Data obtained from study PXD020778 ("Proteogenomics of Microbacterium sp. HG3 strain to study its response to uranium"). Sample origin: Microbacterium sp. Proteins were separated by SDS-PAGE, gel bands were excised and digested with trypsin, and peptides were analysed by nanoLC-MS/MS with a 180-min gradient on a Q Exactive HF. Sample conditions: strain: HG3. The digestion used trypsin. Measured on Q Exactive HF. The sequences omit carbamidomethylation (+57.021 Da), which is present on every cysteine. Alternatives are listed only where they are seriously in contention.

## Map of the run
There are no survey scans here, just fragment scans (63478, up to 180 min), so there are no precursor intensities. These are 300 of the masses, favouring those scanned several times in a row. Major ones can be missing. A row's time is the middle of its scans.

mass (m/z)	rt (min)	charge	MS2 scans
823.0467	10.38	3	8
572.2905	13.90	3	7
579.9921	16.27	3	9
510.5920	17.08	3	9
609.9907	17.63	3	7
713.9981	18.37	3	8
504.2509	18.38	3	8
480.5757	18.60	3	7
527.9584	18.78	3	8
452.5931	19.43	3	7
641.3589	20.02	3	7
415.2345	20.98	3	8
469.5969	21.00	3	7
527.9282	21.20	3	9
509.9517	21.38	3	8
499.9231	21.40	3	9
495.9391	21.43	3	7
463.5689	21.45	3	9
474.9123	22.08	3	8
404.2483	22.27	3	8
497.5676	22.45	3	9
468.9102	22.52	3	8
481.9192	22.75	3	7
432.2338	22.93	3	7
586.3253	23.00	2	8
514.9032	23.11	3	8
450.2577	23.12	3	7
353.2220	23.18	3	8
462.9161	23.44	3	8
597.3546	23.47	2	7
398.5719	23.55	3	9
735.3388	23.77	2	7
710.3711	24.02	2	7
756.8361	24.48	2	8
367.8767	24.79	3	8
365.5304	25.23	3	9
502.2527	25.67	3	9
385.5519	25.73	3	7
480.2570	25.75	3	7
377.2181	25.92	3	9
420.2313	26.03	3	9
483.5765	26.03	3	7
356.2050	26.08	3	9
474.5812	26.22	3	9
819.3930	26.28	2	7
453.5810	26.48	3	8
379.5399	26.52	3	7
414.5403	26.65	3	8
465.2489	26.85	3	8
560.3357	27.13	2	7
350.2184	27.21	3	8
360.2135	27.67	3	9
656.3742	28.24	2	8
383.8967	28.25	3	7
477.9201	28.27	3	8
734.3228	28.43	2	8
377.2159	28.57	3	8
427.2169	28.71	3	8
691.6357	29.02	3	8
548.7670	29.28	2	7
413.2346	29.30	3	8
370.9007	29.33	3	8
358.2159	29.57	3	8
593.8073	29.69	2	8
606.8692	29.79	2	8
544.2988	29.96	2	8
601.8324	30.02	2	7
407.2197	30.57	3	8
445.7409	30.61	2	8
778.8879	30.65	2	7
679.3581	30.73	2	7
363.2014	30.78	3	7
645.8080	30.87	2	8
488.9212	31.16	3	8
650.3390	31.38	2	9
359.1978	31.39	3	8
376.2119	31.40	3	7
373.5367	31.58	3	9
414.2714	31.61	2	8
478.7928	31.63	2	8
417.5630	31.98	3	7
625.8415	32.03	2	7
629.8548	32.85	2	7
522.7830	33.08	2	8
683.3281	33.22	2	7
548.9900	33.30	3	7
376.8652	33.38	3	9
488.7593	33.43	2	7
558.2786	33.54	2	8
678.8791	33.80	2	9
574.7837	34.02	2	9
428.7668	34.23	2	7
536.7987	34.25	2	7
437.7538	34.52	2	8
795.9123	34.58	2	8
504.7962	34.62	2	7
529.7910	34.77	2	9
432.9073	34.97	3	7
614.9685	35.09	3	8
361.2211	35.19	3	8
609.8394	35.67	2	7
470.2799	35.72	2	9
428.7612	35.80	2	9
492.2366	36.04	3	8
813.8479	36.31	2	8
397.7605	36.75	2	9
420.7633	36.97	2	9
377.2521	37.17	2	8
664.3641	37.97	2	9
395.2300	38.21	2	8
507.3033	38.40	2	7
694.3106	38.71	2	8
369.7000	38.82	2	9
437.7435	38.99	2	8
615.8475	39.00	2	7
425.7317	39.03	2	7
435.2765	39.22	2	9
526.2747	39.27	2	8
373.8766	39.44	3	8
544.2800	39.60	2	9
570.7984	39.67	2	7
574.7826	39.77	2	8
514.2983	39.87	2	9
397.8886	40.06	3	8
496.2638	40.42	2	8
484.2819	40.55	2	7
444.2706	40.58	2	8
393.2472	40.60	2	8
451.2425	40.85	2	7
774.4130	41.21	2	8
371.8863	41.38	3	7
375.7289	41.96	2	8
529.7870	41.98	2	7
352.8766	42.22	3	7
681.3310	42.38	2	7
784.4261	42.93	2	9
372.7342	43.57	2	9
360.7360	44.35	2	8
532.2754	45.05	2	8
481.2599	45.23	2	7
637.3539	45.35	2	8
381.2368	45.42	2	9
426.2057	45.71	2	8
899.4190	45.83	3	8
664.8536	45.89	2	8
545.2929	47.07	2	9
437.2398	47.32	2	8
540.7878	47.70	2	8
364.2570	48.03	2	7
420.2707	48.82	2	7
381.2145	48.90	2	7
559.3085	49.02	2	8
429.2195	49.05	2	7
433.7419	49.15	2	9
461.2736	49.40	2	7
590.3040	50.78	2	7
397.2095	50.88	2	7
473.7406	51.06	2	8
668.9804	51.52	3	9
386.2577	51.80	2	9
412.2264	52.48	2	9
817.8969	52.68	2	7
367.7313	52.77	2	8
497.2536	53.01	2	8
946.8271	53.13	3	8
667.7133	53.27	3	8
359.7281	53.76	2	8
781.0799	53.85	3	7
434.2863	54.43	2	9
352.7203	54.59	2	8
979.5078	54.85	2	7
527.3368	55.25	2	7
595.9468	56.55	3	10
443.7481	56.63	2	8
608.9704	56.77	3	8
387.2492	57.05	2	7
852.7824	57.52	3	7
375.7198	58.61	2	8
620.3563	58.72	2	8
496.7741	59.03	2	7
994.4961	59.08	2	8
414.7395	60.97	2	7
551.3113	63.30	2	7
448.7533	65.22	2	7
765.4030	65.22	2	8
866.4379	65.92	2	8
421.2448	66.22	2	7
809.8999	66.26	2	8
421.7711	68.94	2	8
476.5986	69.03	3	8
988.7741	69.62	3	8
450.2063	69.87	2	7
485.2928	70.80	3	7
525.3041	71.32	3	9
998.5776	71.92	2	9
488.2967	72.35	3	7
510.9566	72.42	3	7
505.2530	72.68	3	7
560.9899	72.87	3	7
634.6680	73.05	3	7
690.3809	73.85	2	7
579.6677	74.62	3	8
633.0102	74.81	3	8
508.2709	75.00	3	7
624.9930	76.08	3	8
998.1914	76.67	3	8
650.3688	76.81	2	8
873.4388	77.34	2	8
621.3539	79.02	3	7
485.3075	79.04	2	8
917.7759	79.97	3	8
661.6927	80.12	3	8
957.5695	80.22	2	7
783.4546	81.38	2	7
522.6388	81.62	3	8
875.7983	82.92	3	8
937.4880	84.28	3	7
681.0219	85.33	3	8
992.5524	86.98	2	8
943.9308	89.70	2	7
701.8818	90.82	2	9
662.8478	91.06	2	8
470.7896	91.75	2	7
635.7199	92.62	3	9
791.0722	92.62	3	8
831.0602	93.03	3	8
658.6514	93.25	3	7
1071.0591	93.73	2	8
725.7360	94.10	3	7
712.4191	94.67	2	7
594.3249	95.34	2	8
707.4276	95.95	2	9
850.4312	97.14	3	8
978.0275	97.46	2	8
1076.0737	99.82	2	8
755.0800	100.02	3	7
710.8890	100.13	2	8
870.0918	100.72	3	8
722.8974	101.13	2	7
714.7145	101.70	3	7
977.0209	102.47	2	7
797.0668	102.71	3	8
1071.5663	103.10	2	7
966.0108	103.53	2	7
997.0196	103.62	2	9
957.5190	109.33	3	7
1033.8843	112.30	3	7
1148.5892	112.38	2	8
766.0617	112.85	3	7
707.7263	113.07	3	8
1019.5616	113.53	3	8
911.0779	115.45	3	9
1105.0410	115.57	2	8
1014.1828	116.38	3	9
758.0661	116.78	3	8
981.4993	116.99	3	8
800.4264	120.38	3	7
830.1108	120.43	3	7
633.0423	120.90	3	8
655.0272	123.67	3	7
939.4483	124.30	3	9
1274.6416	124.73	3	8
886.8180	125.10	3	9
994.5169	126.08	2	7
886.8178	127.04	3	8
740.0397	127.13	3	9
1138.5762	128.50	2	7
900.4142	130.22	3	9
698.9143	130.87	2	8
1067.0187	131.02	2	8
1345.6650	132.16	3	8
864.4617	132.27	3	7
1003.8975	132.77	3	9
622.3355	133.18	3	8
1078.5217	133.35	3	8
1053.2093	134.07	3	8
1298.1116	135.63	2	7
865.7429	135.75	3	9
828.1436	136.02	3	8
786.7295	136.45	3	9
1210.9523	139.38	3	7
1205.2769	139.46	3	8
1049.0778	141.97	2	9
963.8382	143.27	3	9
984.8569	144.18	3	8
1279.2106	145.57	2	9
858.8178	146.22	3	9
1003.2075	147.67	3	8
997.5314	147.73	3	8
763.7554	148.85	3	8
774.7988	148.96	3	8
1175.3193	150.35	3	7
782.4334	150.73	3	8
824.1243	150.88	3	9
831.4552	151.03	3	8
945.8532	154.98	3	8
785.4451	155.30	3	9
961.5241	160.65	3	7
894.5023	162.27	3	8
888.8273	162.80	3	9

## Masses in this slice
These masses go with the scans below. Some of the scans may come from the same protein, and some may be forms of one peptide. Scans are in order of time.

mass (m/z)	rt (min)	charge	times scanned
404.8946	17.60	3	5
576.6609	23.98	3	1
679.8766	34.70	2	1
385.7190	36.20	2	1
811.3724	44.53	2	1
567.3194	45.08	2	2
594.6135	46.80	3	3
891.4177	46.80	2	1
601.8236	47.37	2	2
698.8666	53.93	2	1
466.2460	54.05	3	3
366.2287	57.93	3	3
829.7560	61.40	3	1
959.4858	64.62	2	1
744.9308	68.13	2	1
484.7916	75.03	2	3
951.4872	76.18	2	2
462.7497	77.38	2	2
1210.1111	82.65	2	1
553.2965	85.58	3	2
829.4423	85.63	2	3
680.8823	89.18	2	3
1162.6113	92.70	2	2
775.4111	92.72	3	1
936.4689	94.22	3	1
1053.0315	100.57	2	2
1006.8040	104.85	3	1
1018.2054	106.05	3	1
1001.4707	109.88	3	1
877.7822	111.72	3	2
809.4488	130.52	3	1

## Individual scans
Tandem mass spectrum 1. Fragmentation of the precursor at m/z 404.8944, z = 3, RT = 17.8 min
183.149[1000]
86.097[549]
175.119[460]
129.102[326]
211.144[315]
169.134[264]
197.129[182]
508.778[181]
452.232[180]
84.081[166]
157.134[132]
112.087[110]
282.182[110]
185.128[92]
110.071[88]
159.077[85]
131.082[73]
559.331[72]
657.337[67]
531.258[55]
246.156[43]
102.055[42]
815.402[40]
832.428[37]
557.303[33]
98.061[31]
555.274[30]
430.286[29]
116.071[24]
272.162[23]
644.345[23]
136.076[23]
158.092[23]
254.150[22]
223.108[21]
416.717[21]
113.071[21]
Proposed sequence: VPLASADEVRR
Confidence: firm
Identified fragments: 183.149 [PL-CO internal], 86.097 [imm(L/I)], 175.119 [y1], 211.144 [PL internal], 169.134 [a2], 197.129 [b2], 508.778 [y9^2], 452.232 [y8^2], 157.134 [LA-CO internal], 112.087 [imm(R-NH3)], 282.182 [PLA internal], 185.128 [LA internal], 159.077 [AS internal], 131.082 [AS-CO internal], 559.331 [y4], 657.337 [y5-NH3], 102.055 [imm(E)], 815.402 [y7-NH3], 832.428 [y7], 557.303 [y10^2], 555.274 [PLASAD internal], 430.286 [y3], 272.162 [LAS internal], 158.092 [y1-NH3], 254.150 [LAS-H2O internal], 416.717 [y7^2]

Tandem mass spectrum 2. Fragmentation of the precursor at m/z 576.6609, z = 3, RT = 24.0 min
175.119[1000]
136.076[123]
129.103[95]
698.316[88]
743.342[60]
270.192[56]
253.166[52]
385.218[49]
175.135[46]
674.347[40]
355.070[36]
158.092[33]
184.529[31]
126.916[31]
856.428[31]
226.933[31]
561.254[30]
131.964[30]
Proposed sequence: LRDLFRPRPVSTDR
Confidence: good
Identified fragments: 175.119 [y1], 270.192 [b2], 253.166 [b2-NH3], 385.218 [b3], 674.347 [y6], 158.092 [y1-NH3]

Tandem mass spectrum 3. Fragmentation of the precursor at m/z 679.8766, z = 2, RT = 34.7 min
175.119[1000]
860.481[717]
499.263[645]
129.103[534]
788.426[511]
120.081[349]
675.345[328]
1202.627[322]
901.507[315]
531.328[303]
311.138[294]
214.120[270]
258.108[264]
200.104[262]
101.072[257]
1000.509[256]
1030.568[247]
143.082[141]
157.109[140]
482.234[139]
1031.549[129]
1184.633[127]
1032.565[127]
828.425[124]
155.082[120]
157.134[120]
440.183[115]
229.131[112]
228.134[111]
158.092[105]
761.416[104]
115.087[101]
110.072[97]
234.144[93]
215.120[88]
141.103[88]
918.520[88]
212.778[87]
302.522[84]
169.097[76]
Proposed sequence: RGIGDVTETAIAR
Confidence: firm
Identified fragments: 175.119 [y1], 860.481 [y8], 499.263 [b5], 1202.627 [y12], 531.328 [y5], 1000.509 [b10], 157.109 [y1-H2O], 482.234 [b5-NH3], 1184.633 [b12], 828.425 [b8], 229.131 [y2-NH3], 228.134 [GIG internal], 158.092 [y1-NH3], 761.416 [y7]

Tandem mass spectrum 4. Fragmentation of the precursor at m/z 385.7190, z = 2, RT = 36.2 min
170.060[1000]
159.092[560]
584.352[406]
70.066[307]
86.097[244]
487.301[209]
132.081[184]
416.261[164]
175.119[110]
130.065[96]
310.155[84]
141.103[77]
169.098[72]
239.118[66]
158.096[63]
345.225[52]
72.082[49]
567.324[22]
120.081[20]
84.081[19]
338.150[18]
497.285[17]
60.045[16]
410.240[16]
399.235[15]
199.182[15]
Proposed sequence: WPAAGIR
Confidence: firm
Identified fragments: 159.092 [imm(W)], 584.352 [y6], 70.066 [imm(P)], 86.097 [imm(L/I)], 487.301 [y5], 416.261 [y4], 175.119 [y1], 141.103 [PA-CO internal], 169.098 [PA internal], 345.225 [y3], 567.324 [y6-NH3], 410.240 [PAAGI internal], 399.235 [y4-NH3]

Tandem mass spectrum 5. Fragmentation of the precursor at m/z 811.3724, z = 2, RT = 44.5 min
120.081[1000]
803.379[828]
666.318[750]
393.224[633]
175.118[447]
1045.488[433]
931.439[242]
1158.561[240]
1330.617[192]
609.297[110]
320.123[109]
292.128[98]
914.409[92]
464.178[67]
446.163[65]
Proposed sequence: SGFGDLNQHGTDAFR
Confidence: firm
Identified fragments: 120.081 [imm(F)], 803.379 [y7], 666.318 [y6], 393.224 [y3], 175.118 [y1], 1045.488 [y9], 931.439 [y8], 1158.561 [y10], 1330.617 [y12], 609.297 [y5], 320.123 [FGD internal], 292.128 [b3], 914.409 [y8-NH3], 464.178 [b5], 446.163 [b5-H2O]

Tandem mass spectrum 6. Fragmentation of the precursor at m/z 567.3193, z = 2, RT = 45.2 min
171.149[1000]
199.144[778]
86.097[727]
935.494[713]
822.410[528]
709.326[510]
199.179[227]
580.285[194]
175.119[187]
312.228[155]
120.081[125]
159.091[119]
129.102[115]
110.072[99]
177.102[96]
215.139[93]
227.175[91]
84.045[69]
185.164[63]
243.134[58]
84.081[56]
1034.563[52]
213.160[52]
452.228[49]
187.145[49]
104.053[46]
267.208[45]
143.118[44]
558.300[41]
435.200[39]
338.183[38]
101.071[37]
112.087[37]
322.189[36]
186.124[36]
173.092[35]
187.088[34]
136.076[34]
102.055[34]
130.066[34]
Proposed sequence: VVLLEQNYR
Confidence: firm
Identified fragments: 171.149 [a2], 199.144 [b2], 86.097 [imm(L/I)], 935.494 [y7], 822.410 [y6], 709.326 [y5], 199.179 [LL-CO internal], 580.285 [y4], 175.119 [y1], 312.228 [b3], 215.139 [LE-CO internal], 227.175 [LL internal], 84.045 [imm(E-H2O)], 185.164 [VL-CO internal], 243.134 [LE internal], 1034.563 [y8], 213.160 [VL internal], 452.228 [y3], 435.200 [y3-NH3], 338.183 [y2], 101.071 [imm(Q)], 112.087 [imm(R-NH3)], 136.076 [imm(Y)], 102.055 [imm(E)]

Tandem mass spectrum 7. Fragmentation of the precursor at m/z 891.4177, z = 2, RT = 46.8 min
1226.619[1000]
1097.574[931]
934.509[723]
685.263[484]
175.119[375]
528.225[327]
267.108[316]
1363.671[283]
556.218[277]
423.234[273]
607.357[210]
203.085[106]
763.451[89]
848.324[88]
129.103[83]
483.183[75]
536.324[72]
Proposed sequence: MASEHEYGNGVAIFTR
Confidence: firm
Identified fragments: 1226.619 [y11], 1097.574 [y10], 934.509 [y9], 685.263 [b6], 175.119 [y1], 528.225 [a5], 267.108 [EH internal], 1363.671 [y12], 556.218 [b5], 423.234 [y3], 607.357 [y5], 203.085 [b2], 763.451 [y7], 848.324 [b7], 483.183 [SEHE internal], 536.324 [y4]

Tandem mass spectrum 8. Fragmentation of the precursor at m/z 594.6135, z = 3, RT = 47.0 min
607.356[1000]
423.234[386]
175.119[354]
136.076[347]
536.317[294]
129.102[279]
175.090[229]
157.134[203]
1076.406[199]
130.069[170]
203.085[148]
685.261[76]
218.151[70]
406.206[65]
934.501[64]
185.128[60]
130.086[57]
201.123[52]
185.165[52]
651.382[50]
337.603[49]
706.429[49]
Same neutral mass as scan 7, at another charge and at about the same time. The peaks in common include that scan's b2, b6, y1, y3, y4, y5 and y9.
Proposed sequence: MASEHEYGNGVAIFTR
Confidence: firm
Identified fragments: 607.356 [y5], 423.234 [y3], 175.119 [y1], 136.076 [imm(Y)], 536.317 [y4], 175.090 [a2], 157.134 [AI-CO internal], 1076.406 [b10], 203.085 [b2], 685.261 [b6], 406.206 [y3-NH3], 934.501 [y9], 185.128 [AI internal], 706.429 [y6]

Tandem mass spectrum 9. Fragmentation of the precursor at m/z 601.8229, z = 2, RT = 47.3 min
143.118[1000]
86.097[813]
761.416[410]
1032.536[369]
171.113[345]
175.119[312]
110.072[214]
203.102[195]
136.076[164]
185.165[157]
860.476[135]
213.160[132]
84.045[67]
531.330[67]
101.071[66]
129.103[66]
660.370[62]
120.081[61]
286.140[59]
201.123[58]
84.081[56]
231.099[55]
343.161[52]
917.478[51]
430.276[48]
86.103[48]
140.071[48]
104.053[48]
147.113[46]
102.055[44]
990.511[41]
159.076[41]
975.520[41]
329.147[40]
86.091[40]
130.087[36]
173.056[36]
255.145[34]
Relative to scan 3, this peptide measures about 156.11 Da lighter. Shared peaks include that scan's y1, y5, y7 and y8. Shifted by that mass: that scan's b5 to 343.161 (b4 here).
Proposed sequence: GIGDVTETAIAR
Confidence: firm
Identified fragments: 143.118 [a2], 86.097 [imm(L/I)], 761.416 [y7], 1032.536 [y10], 171.113 [b2], 175.119 [y1], 203.102 [TE-CO internal], 860.476 [y8], 84.045 [imm(E-H2O)], 531.330 [y5], 660.370 [y6], 286.140 [IGD internal], 201.123 [VT internal], 231.099 [TE internal], 343.161 [b4], 430.276 [y4], 102.055 [imm(E)], 975.520 [y9], 173.056 [GD internal]

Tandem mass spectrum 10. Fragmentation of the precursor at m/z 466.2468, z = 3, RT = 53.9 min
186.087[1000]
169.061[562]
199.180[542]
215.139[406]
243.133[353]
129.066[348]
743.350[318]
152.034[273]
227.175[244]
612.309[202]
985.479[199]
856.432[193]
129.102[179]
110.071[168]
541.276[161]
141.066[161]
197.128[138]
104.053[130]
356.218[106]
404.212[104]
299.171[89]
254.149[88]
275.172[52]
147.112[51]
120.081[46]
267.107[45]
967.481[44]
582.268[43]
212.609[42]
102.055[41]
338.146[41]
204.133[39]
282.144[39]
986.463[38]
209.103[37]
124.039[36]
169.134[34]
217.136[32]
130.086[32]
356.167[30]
Proposed sequence: GQLIEIMAHEAGK
Confidence: firm
Identified fragments: 186.087 [b2], 169.061 [b2-NH3], 199.180 [LI-CO internal], 215.139 [IE-CO internal], 243.133 [IE internal], 129.066 [AG internal], 743.350 [y7], 227.175 [LI internal], 612.309 [y6], 985.479 [y9], 856.432 [y8], 129.102 [y1-H2O], 110.071 [imm(H)], 541.276 [y5], 104.053 [imm(M)], 356.218 [LIE internal], 404.212 [y4], 299.171 [b3], 275.172 [y3], 147.112 [y1], 267.107 [HE internal], 102.055 [imm(E)], 338.146 [AHE internal], 204.133 [y2], 282.144 [b3-NH3], 209.103 [AH internal], 130.086 [y1-NH3]

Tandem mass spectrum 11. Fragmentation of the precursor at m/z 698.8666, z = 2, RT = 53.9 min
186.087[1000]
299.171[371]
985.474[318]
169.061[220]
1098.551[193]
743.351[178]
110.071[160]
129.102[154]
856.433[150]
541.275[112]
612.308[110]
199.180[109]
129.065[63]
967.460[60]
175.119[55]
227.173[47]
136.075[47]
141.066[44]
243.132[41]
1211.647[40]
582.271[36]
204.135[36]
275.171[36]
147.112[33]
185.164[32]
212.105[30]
Same neutral mass as scan 10, at another charge and at about the same time. Shared peaks include scan 10's y1, y2, y3, y5, y6, y7, y8 and y9.
Proposed sequence: GQLIEIMAHEAGK
Confidence: firm
Identified fragments: 186.087 [b2], 299.171 [b3], 985.474 [y9], 169.061 [b2-NH3], 1098.551 [y10], 743.351 [y7], 110.071 [imm(H)], 129.102 [y1-H2O], 856.433 [y8], 541.275 [y5], 612.308 [y6], 199.180 [LI-CO internal], 129.065 [AG internal], 967.460 [y9-H2O], 227.173 [LI internal], 243.132 [IE internal], 1211.647 [y11], 204.135 [y2], 275.171 [y3], 147.112 [y1]

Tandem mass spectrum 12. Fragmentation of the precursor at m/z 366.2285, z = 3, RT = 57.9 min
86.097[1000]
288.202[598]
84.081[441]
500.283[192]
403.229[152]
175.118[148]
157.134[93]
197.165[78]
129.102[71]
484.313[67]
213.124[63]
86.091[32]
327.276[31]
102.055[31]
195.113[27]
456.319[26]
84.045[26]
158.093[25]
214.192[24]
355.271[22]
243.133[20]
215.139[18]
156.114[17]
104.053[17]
Proposed sequence: KILELPDLR
Confidence: firm
Identified fragments: 86.097 [imm(L/I)], 288.202 [y2], 84.081 [imm(K-NH3)], 500.283 [y4], 403.229 [y3], 175.118 [y1], 484.313 [b4], 327.276 [a3], 102.055 [imm(E)], 456.319 [a4], 84.045 [imm(E-H2O)], 158.093 [y1-NH3], 214.192 [a2], 355.271 [b3], 243.133 [LE internal], 215.139 [LE-CO internal]

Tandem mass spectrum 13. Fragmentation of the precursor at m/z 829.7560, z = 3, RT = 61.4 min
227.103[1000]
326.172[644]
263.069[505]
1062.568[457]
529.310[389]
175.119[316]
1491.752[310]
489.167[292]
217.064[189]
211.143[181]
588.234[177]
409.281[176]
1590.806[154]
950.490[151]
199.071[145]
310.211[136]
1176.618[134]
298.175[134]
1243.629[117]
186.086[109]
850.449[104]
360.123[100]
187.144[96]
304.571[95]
Proposed sequence: M(ox)DPEVPLVVSEVNPHAIDERPK
Confidence: good
Identified fragments: 227.103 [PE internal], 326.172 [PEV internal], 263.069 [b2], 1062.568 [y9], 529.310 [y4], 1491.752 [y13], 489.167 [b4], 211.143 [PL internal], 588.234 [b5], 409.281 [VPLV internal], 1590.806 [y14], 199.071 [b2-CH4SO], 310.211 [VPL internal], 1176.618 [y10], 360.123 [b3]

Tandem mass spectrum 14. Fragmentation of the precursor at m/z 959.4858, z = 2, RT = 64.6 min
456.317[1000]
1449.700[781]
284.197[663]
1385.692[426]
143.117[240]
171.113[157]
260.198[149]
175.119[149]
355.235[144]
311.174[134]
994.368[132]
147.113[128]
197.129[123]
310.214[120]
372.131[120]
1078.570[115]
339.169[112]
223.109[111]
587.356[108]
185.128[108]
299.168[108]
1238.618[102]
Proposed sequence: GIIANPNCTTM(ox)AAMPVLK
Confidence: good
Also possible: GIIANPNCTTMAAM(ox)PVLK (speculative)
Identified fragments under the best match: 456.317 [y4], 1449.700 [y13], 284.197 [b3], 1385.692 [y13-CH4SO], 143.117 [a2], 171.113 [b2], 260.198 [y2], 355.235 [b4], 147.113 [y1], 197.129 [PV internal], 310.214 [PVL internal], 1078.570 [y10], 587.356 [y5], 185.128 [IA internal], 1238.618 [y11]

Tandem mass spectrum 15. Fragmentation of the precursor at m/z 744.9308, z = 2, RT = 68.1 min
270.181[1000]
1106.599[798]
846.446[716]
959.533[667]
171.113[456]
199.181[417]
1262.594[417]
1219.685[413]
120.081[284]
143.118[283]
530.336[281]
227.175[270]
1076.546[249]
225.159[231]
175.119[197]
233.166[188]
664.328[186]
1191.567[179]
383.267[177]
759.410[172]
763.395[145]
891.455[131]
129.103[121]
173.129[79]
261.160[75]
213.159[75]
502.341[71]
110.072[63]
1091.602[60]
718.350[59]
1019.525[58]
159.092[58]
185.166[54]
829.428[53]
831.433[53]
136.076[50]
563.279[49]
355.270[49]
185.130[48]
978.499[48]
Proposed sequence: GLVLFLSNDNLRK
Confidence: fair
Also possible: GLVLFISNDNLRK (speculative)
Identified fragments under the best match: 270.181 [b3], 1106.599 [y9], 846.446 [y7], 171.113 [b2], 1219.685 [y10], 120.081 [imm(F)], 143.118 [a2], 530.336 [b5], 233.166 [LF-CO internal], 383.267 [b4], 759.410 [y6], 129.103 [y1-H2O], 261.160 [LF internal], 213.159 [LV internal], 502.341 [a5], 185.166 [LV-CO internal], 355.270 [a4]
Probably mixed in: ILADGGAQVTMWAR (2+, m/z 744.89): 175.119 [y1], 227.175 [b2], 563.279 [y4], 664.328 [y5], 763.395 [y6], 891.455 [y7], 1191.567 [y11], 1262.594 [y12]

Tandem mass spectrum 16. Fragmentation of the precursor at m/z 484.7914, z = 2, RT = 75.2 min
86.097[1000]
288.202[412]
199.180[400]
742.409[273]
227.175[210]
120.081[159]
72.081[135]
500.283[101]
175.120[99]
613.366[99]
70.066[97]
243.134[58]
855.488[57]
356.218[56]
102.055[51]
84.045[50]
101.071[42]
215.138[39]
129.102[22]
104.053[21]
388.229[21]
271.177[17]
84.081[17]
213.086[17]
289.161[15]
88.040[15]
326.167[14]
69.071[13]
Against scan 12, the neutral mass is about 128.10 Da lighter. Shared peaks include scan 12's y1, y2 and y4. Shifted by that mass: scan 12's b3 to 227.175 (b2 here), b4 to 356.218 (b3 here).
Proposed sequence: ILELPDLR
Confidence: firm
Identified fragments: 86.097 [imm(L/I)], 288.202 [y2], 199.180 [a2], 742.409 [y6], 227.175 [b2], 500.283 [y4], 175.120 [y1], 613.366 [y5], 70.066 [imm(P)], 243.134 [LE internal], 855.488 [y7], 356.218 [b3], 102.055 [imm(E)], 84.045 [imm(E-H2O)], 215.138 [LE-CO internal], 271.177 [y2-NH3], 213.086 [PD internal], 88.040 [imm(D)]

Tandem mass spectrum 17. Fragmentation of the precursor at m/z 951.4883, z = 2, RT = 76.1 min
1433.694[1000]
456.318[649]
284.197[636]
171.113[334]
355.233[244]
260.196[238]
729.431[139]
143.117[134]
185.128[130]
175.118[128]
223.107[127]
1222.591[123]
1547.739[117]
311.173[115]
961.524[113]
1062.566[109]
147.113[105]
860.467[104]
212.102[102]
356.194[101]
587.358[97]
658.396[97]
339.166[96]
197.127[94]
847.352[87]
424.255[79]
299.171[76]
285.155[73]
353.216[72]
Compared with scan 14, this peptide measures about 16.00 Da lighter. Shared peaks include scan 14's b2, b3, b4, y1, y2, y4 and y5. Shifted by that mass: scan 14's y10 to 1062.566, y13 to 1433.694.
Proposed sequence: GIIANPNCTTMAAMPVLK
Confidence: firm
Identified fragments: 1433.694 [y13], 456.318 [y4], 284.197 [b3], 171.113 [b2], 355.233 [b4], 260.196 [y2], 729.431 [y7], 143.117 [a2], 185.128 [IA internal], 1222.591 [y11], 1547.739 [y14], 961.524 [y9], 1062.566 [y10], 147.113 [y1], 860.467 [y8], 212.102 [NP internal], 587.358 [y5], 658.396 [y6], 197.127 [PV internal], 299.171 [IAN internal]

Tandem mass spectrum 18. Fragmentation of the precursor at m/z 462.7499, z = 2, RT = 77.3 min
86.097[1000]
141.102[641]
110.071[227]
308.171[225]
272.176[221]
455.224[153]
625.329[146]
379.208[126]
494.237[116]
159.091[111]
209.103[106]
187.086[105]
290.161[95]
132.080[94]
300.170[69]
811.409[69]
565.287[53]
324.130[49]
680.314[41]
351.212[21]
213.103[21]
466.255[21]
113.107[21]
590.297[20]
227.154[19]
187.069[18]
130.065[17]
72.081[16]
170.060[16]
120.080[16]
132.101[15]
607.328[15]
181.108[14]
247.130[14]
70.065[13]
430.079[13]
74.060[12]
Proposed sequence: LWGLHADL
Confidence: firm
Identified fragments: 86.097 [imm(L/I)], 110.071 [imm(H)], 308.171 [GLH internal], 272.176 [a2], 455.224 [y4], 625.329 [y6], 379.208 [GLHA internal], 159.091 [imm(W)], 209.103 [HA internal], 300.170 [b2], 811.409 [y7], 324.130 [HAD internal], 187.069 [AD internal], 132.101 [y1], 181.108 [HA-CO internal], 247.130 [y2]

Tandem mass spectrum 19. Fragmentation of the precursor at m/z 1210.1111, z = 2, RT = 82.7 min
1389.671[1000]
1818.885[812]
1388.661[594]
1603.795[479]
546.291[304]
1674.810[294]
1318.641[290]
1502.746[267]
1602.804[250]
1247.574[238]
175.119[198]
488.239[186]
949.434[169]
Proposed sequence: IATSDLGSATIAAAQ(deam)VSEADELER
Confidence: good
Identified fragments: 1389.671 [y13], 1818.885 [y18], 1603.795 [y15], 546.291 [y4], 1674.810 [y16], 1318.641 [y12], 1502.746 [y14], 1247.574 [y11], 175.119 [y1], 488.239 [b5]

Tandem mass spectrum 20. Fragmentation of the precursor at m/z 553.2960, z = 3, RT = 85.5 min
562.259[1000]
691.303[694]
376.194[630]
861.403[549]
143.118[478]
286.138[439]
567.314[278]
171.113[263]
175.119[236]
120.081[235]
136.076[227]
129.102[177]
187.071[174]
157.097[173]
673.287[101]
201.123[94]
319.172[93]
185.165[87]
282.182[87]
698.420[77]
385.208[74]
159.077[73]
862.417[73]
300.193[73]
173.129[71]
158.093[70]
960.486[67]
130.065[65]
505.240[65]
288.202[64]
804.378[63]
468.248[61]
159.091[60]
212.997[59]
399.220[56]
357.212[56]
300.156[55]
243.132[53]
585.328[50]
Proposed sequence: VGEVLSLVGLEGEGGSR
Confidence: firm
Identified fragments: 562.259 [y6], 691.303 [y7], 376.194 [y4], 861.403 [y9], 143.118 [GL-CO internal], 286.138 [b3], 567.314 [b6-H2O], 171.113 [GL internal], 175.119 [y1], 129.102 [a2], 187.071 [GE internal], 157.097 [b2], 673.287 [y7-H2O], 201.123 [LS internal], 319.172 [y3], 282.182 [VLS-H2O internal], 698.420 [b7], 385.208 [b4], 159.077 [GE-CO internal], 300.193 [VLS internal], 173.129 [LS-CO internal], 158.093 [y1-NH3], 960.486 [y10], 505.240 [y5], 804.378 [y8], 357.212 [a4], 300.156 [GLE internal], 243.132 [LE internal], 585.328 [b6]

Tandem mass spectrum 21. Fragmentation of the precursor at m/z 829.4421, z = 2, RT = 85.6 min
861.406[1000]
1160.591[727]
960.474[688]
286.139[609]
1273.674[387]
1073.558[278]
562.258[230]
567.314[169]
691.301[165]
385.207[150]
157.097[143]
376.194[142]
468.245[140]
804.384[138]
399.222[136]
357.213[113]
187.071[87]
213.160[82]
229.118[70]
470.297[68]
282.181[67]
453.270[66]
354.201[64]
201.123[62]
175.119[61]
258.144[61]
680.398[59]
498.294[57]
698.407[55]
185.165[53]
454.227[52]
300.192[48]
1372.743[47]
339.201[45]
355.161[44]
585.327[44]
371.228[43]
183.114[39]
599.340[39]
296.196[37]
Same neutral mass as scan 20, in a different charge state and at about the same time. The peaks in common include that scan's b7, y1, y4, y6, y7, y8, y9 and y10.
Proposed sequence: VGEVLSLVGLEGEGGSR
Confidence: firm
Identified fragments: 861.406 [y9], 1160.591 [y12], 960.474 [y10], 286.139 [b3], 1273.674 [y13], 1073.558 [y11], 562.258 [y6], 567.314 [b6-H2O], 691.301 [y7], 385.207 [b4], 157.097 [b2], 376.194 [y4], 804.384 [y8], 399.222 [GEVL internal], 357.213 [a4], 187.071 [GE internal], 213.160 [VL internal], 229.118 [EV internal], 470.297 [a5], 282.181 [VLS-H2O internal], 201.123 [LS internal], 175.119 [y1], 258.144 [a3], 680.398 [b7-H2O], 498.294 [b5], 698.407 [b7], 185.165 [VL-CO internal], 300.192 [VLS internal], 1372.743 [y14], 585.327 [b6], 183.114 [LS-H2O internal]

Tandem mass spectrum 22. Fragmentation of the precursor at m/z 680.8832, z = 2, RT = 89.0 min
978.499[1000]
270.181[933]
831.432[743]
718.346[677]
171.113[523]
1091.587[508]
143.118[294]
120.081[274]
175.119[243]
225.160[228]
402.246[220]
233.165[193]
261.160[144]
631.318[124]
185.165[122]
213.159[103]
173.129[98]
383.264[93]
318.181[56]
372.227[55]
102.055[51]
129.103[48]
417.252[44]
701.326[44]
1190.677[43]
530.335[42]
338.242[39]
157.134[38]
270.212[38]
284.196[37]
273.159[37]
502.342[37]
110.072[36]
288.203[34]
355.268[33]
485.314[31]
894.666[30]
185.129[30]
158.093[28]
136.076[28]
Proposed sequence: GLVLFLSNDNLR
Confidence: fair
Also possible: GLVLFISNDNLR (speculative)
Identified fragments under the best match: 978.499 [y8], 270.181 [b3], 831.432 [y7], 718.346 [y6], 171.113 [b2], 1091.587 [y9], 143.118 [a2], 120.081 [imm(F)], 175.119 [y1], 402.246 [y3], 233.165 [LF-CO internal], 261.160 [LF internal], 631.318 [y5], 185.165 [LV-CO internal], 213.159 [LV internal], 383.264 [b4], 701.326 [y6-NH3], 530.335 [b5], 502.342 [a5], 288.203 [y2], 355.268 [a4], 158.093 [y1-NH3]

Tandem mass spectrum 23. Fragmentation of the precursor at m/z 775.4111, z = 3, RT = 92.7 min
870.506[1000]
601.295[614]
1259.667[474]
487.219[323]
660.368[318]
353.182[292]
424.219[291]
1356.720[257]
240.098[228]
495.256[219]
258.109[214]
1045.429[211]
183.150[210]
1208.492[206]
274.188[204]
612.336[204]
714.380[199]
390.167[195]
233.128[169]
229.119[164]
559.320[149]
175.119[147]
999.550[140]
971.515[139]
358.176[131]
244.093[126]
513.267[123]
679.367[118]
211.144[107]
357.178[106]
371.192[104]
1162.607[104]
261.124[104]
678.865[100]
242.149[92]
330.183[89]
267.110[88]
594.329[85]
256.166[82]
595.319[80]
Proposed sequence: EQLAAVLDQPPYEPITGVEVR
Confidence: firm
Identified fragments: 870.506 [y8], 1259.667 [y11], 487.219 [PPYE internal], 660.368 [y6], 353.182 [b3-H2O], 424.219 [b4-H2O], 1356.720 [y12], 240.098 [b2-H2O], 495.256 [b5-H2O], 258.109 [b2], 183.150 [PI-CO internal], 274.188 [y2], 612.336 [b6], 390.167 [PYE internal], 233.128 [PY-CO internal], 229.119 [LD internal], 559.320 [y5], 175.119 [y1], 999.550 [y9], 358.176 [PPY internal], 244.093 [DQ internal], 513.267 [b5], 679.367 [y12^2 iso1], 211.144 [PI internal], 357.178 [LDQ internal], 371.192 [b3], 1162.607 [b11], 261.124 [PY internal], 678.865 [y12^2], 242.149 [QL internal], 594.329 [b6-H2O], 256.166 [LAA internal]
Probably mixed in: EHPEFFEEYFGTVIPAGDNK (3+, m/z 776.03): 267.110 [b2], 601.295 [y6], 714.380 [y7], 971.515 [y10], 1045.429 [b8], 1208.492 [b9]

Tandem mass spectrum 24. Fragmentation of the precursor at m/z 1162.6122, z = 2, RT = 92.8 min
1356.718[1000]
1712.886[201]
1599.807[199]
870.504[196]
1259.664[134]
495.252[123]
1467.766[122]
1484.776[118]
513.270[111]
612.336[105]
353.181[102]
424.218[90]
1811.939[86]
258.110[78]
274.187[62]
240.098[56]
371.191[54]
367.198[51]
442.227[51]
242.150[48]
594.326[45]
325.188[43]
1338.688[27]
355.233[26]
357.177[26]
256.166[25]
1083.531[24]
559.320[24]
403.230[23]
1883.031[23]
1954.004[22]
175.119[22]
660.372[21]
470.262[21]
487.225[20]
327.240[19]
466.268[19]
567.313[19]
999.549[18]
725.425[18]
The same neutral mass as scan 23, in a different charge state and at about the same time. The peaks in common include scan 23's y1, y2, y5, y6, y8, y9, y11 and y12.
Proposed sequence: EQLAAVLDQPPYEPITGVEVR
Confidence: firm
Identified fragments: 1356.718 [y12], 1712.886 [y15], 1599.807 [y14], 870.504 [y8], 1259.664 [y11], 495.252 [b5-H2O], 1467.766 [y13-NH3], 1484.776 [y13], 513.270 [b5], 612.336 [b6], 353.181 [b3-H2O], 424.218 [b4-H2O], 1811.939 [y16], 258.110 [b2], 274.187 [y2], 240.098 [b2-H2O], 371.191 [b3], 442.227 [b4], 242.150 [QL internal], 594.326 [b6-H2O], 1338.688 [y12-H2O], 355.233 [LAAV internal], 357.177 [LDQ internal], 256.166 [LAA internal], 559.320 [y5], 403.230 [y3], 1954.004 [y18], 175.119 [y1], 660.372 [y6], 999.549 [y9], 725.425 [b7]

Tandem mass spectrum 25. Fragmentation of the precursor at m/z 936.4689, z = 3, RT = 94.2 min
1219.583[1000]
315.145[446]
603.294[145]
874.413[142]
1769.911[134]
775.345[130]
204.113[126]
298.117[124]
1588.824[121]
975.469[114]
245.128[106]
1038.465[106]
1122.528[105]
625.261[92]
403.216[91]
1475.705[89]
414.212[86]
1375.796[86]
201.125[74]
Proposed sequence: WQVVSEDGHPIAGVIPFTVGDAEPMR
Confidence: good
Identified fragments: 1219.583 [y11], 315.145 [b2], 603.294 [y5], 874.413 [y8], 1769.911 [y17], 775.345 [y7], 298.117 [b2-NH3], 1588.824 [b15], 975.469 [y9], 245.128 [PF internal], 1038.465 [b9], 1122.528 [y10], 403.216 [y3], 1475.705 [b14], 414.212 [b3], 201.125 [TV internal]

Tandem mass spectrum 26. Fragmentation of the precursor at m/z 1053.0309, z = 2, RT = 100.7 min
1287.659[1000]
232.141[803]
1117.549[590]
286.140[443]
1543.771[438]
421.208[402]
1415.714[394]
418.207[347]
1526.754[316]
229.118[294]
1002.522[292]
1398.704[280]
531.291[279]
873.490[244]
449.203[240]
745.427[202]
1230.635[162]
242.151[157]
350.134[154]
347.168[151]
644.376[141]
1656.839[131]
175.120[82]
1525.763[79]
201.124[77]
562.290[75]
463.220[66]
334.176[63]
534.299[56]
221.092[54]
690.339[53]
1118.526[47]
Proposed sequence: VEGYIQQGIDEGATLLADGR
Confidence: firm
Identified fragments: 1287.659 [y13], 232.141 [y2], 1117.549 [y11], 286.140 [b3], 1543.771 [y15], 421.208 [a4], 1415.714 [y14], 418.207 [y4], 1526.754 [y15-NH3], 229.118 [b2], 1002.522 [y10], 1398.704 [y14-NH3], 531.291 [y5], 873.490 [y9], 449.203 [b4], 745.427 [y7], 1230.635 [y12], 242.151 [IQ internal], 350.134 [EGY internal], 347.168 [y3], 644.376 [y6], 1656.839 [y16], 175.120 [y1], 1525.763 [y15-H2O], 201.124 [a2], 562.290 [b5], 463.220 [EGYI internal], 334.176 [GYI internal], 221.092 [GY internal], 690.339 [b6]

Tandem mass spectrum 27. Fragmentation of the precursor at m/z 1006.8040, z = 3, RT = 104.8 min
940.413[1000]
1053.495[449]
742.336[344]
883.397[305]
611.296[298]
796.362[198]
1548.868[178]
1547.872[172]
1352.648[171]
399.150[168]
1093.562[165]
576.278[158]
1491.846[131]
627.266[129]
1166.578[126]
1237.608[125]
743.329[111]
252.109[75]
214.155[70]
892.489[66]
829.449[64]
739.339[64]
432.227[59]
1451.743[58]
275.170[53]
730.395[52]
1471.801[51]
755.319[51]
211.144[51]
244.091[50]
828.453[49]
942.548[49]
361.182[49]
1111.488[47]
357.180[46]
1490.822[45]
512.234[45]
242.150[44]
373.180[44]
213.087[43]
Proposed sequence: NHM(ox)IVMPDADLDQAVDALIGSGYGSAGER
Confidence: firm
Identified fragments: 940.413 [y10], 1053.495 [y11], 742.336 [b6], 883.397 [y9], 611.296 [b5], 796.362 [y8], 1352.648 [y14], 399.150 [b3], 576.278 [y6], 627.266 [PDADLD internal], 1166.578 [y12], 1237.608 [y13], 252.109 [b2], 739.339 [y7], 432.227 [y4], 244.091 [DQ internal], 361.182 [y3], 357.180 [LDQ internal], 512.234 [b4], 213.087 [PD internal]

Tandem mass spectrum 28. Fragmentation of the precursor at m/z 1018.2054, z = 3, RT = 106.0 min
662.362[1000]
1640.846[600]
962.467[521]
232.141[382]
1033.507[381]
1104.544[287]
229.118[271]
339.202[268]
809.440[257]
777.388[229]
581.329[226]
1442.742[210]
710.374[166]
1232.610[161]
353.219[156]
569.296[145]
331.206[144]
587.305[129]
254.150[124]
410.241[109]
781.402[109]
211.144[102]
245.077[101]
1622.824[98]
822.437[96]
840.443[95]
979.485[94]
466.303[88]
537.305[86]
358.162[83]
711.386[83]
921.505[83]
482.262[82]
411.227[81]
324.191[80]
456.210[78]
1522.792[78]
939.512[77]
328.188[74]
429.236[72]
Proposed sequence: EVLSTAPGVVLDEVPTPLQ(deam)AAGKDPSFVGR picked at isotope +2
Confidence: speculative
Also possible: EVLSTAPGVVLDEVPTPLQAAGKDPSFVGR picked at isotope +3 (speculative)
Identified fragments under the best match: 662.362 [y6], 232.141 [y2], 229.118 [b2], 777.388 [y7], 581.329 [PGVVLD internal], 353.219 [PGVV internal], 331.206 [y3], 254.150 [PGV internal], 466.303 [PGVVL internal], 358.162 [LDE internal], 482.262 [PLQ(deam)AA internal], 411.227 [b4-H2O], 324.191 [b3-H2O], 328.188 [VLD internal], 429.236 [b4]

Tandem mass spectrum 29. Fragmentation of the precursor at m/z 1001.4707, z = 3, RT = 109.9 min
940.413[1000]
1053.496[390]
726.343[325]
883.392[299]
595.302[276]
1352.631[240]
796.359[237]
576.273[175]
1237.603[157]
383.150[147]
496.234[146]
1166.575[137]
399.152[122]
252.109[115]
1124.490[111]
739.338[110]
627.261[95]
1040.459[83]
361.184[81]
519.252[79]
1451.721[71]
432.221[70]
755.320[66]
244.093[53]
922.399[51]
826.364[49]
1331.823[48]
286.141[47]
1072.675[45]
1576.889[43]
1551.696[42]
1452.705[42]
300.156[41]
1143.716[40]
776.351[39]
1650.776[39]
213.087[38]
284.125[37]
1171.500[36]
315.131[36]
Relative to scan 27, this peptide measures about 16.00 Da lighter. The peaks in common include that scan's y4, y6, y7, y8, y9, y10, y11 and y12. Shifted by that mass: scan 27's b3 to 383.150, b4 to 496.234, b5 to 595.302, b6 to 726.343.
Proposed sequence: NHMIVMPDADLDQAVDALIGSGYGSAGER
Confidence: firm
Identified fragments: 940.413 [y10], 1053.496 [y11], 726.343 [b6], 883.392 [y9], 595.302 [b5], 796.359 [y8], 576.273 [y6], 383.150 [b3], 496.234 [b4], 1166.575 [y12], 399.152 [PDAD internal], 252.109 [b2], 1124.490 [b10], 739.338 [y7], 627.261 [PDADLD internal], 361.184 [y3], 519.252 [y5], 1451.721 [y15], 432.221 [y4], 244.093 [DQ internal], 922.399 [y10-H2O], 286.141 [AVD internal], 1551.696 [b14], 300.156 [ADL internal], 776.351 [b14^2], 1650.776 [b15], 213.087 [PD internal], 284.125 [PDA internal], 315.131 [DQA internal]

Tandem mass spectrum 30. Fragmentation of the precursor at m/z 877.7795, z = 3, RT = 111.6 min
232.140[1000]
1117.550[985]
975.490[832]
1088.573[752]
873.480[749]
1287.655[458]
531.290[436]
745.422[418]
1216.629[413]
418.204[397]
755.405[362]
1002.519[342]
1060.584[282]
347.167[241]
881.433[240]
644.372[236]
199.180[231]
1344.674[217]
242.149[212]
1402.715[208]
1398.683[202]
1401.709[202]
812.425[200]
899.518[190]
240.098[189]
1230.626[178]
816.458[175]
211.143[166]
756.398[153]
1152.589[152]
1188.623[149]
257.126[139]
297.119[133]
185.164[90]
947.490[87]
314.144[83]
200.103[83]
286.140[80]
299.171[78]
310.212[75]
Compared with scan 26, this peptide measures about 526.27 Da heavier. Recurring here: that scan's y5, y6, y7, y9, y10, y11, y12 and y13. Shifted by that mass: scan 26's b2 to 755.405 (b7 here), b3 to 812.425 (b8 here), b4 to 975.490 (b9 here), b5 to 1088.573 (b10 here), b6 to 1216.629 (b11 here).
Proposed sequence: AAVERVEGYIQQGIDEGATLLADGR
Confidence: good
Identified fragments: 232.140 [y2], 1117.550 [y11], 975.490 [b9], 1088.573 [b10], 873.480 [y9], 1287.655 [y13], 531.290 [y5], 745.422 [y7], 1216.629 [b11], 418.204 [y4], 755.405 [b7], 1002.519 [y10], 1060.584 [a10], 347.167 [y3], 644.372 [y6], 1344.674 [b12], 242.149 [b3], 1402.715 [b13 iso1], 1398.683 [y14-NH3], 1401.709 [b13], 812.425 [b8], 1230.626 [y12], 816.458 [y8], 257.126 [QQ internal], 947.490 [a9], 314.144 [QQG internal], 286.140 [VEG internal], 299.171 [QGI internal]

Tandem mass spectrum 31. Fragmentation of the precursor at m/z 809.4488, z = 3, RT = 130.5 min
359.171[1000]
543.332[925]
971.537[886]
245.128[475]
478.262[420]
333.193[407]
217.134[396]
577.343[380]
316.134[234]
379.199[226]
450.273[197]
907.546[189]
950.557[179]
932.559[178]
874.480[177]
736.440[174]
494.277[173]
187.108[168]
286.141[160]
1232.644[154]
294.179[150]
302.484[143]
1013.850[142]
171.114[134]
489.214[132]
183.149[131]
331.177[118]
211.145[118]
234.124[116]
Proposed sequence: QPLGVVAAITPFNFPAM(ox)IPLWK
Confidence: good
Identified fragments: 359.171 [PFN internal], 543.332 [y4], 971.537 [y8], 245.128 [PF internal], 478.262 [b5-NH3], 333.193 [y2], 217.134 [PF-CO internal], 577.343 [b6-NH3], 316.134 [PAM(ox) internal], 379.199 [b4-NH3], 950.557 [b10], 932.559 [b10-H2O], 874.480 [y7], 736.440 [b8], 1232.644 [y10], 171.114 [LG internal], 183.149 [PL-CO internal], 211.145 [PL internal]

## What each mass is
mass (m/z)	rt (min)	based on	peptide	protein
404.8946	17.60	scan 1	VPLASADEVRR	methylmalonate-semialdehyde dehydrogenase (CoA acylating) (A0AAD3ZZ49)
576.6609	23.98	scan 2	LRDLFRPRPVSTDR	-
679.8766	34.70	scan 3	RGIGDVTETAIAR	DNA 3'-5' helicase (A0AAJ5VD16)
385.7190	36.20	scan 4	WPAAGIR	methylmalonate-semialdehyde dehydrogenase (CoA acylating) (A0AAD3ZZ49)
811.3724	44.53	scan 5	SGFGDLNQHGTDAFR	methylmalonate-semialdehyde dehydrogenase (CoA acylating) (A0AAD3ZZ49)
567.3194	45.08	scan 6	VVLLEQNYR	DNA 3'-5' helicase (A0AAJ5VD16)
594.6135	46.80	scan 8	MASEHEYGNGVAIFTR	methylmalonate-semialdehyde dehydrogenase (CoA acylating) (A0AAD3ZZ49)
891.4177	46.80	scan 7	MASEHEYGNGVAIFTR	methylmalonate-semialdehyde dehydrogenase (CoA acylating) (A0AAD3ZZ49)
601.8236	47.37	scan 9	GIGDVTETAIAR	DNA 3'-5' helicase (A0AAJ5VD16)
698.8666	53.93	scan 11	GQLIEIMAHEAGK	-
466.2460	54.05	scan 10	GQLIEIMAHEAGK	-
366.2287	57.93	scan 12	KILELPDLR	a variant or close relative of Aspartate-semialdehyde dehydrogenase (A0ACD4B3T0)
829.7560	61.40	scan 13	M(ox)DPEVPLVVSEVNPHAIDERPK	Aspartate-semialdehyde dehydrogenase (A0ACD4B3T0)
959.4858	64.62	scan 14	GIIANPNCTTM(ox)AAMPVLK (site uncertain)	Aspartate-semialdehyde dehydrogenase (A0ACD4B3T0)
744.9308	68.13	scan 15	GLVLFLSNDNLRK (I or L uncertain)	Aspartate-semialdehyde dehydrogenase (A0ACD4B3T0)
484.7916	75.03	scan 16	ILELPDLR	a variant or close relative of Aspartate-semialdehyde dehydrogenase (A0ACD4B3T0)
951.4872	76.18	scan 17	GIIANPNCTTMAAMPVLK	Aspartate-semialdehyde dehydrogenase (A0ACD4B3T0)
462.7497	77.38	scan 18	LWGLHADL	Glycosyl transferase (A0A4Y4B5A6)
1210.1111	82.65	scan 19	IATSDLGSATIAAAQ(deam)VSEADELER	-
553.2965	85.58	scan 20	VGEVLSLVGLEGEGGSR	-
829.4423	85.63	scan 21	VGEVLSLVGLEGEGGSR	-
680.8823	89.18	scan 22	GLVLFLSNDNLR (I or L uncertain)	Aspartate-semialdehyde dehydrogenase (A0ACD4B3T0)
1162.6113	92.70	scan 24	EQLAAVLDQPPYEPITGVEVR	-
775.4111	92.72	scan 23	EQLAAVLDQPPYEPITGVEVR	-
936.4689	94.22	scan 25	WQVVSEDGHPIAGVIPFTVGDAEPMR	-
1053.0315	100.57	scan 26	VEGYIQQGIDEGATLLADGR	methylmalonate-semialdehyde dehydrogenase (CoA acylating) (A0AAD3ZZ49)
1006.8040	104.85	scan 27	NHM(ox)IVMPDADLDQAVDALIGSGYGSAGER	methylmalonate-semialdehyde dehydrogenase (CoA acylating) (A0AAD3ZZ49)
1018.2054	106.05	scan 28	EVLSTAPGVVLDEVPTPLQ(deam)AAGKDPSFVGR picked at isotope +2 (only a guess)	Aspartate-semialdehyde dehydrogenase (A0ACD4B3T0), if the peptide is right
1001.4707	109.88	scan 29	NHMIVMPDADLDQAVDALIGSGYGSAGER	methylmalonate-semialdehyde dehydrogenase (CoA acylating) (A0AAD3ZZ49)
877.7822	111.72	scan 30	AAVERVEGYIQQGIDEGATLLADGR	methylmalonate-semialdehyde dehydrogenase (CoA acylating) (A0AAD3ZZ49)
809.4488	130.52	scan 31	QPLGVVAAITPFNFPAM(ox)IPLWK	methylmalonate-semialdehyde dehydrogenase (CoA acylating) (A0AAD3ZZ49)

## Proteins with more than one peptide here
- Scans 1, 4, 5, 7, 8, 26, 27, 29, 30 and 31: 8 peptides of methylmalonate-semialdehyde dehydrogenase (CoA acylating) (F6W70_01650, A0AAD3ZZ49, Microbacterium maritypicum). These scans cover residues 36-46, 139-160, 253-281, 329-353, 404-419, 457-471 and 483-489 of its 500 residues.
- Scans 3, 6 and 9: 3 peptides of DNA 3'-5' helicase (PWF71_04700, A0AAJ5VD16, Microbacterium maritypicum). These scans cover residues 331-339 and 471-483 of its 824 residues.
- Scans 12, 13, 14, 15, 16, 17 and 22: 6 peptides of Aspartate-semialdehyde dehydrogenase (NMQ05_13960, A0ACD4B3T0, Microbacterium maritypicum) or of its close relatives. Scan 28 may belong here too.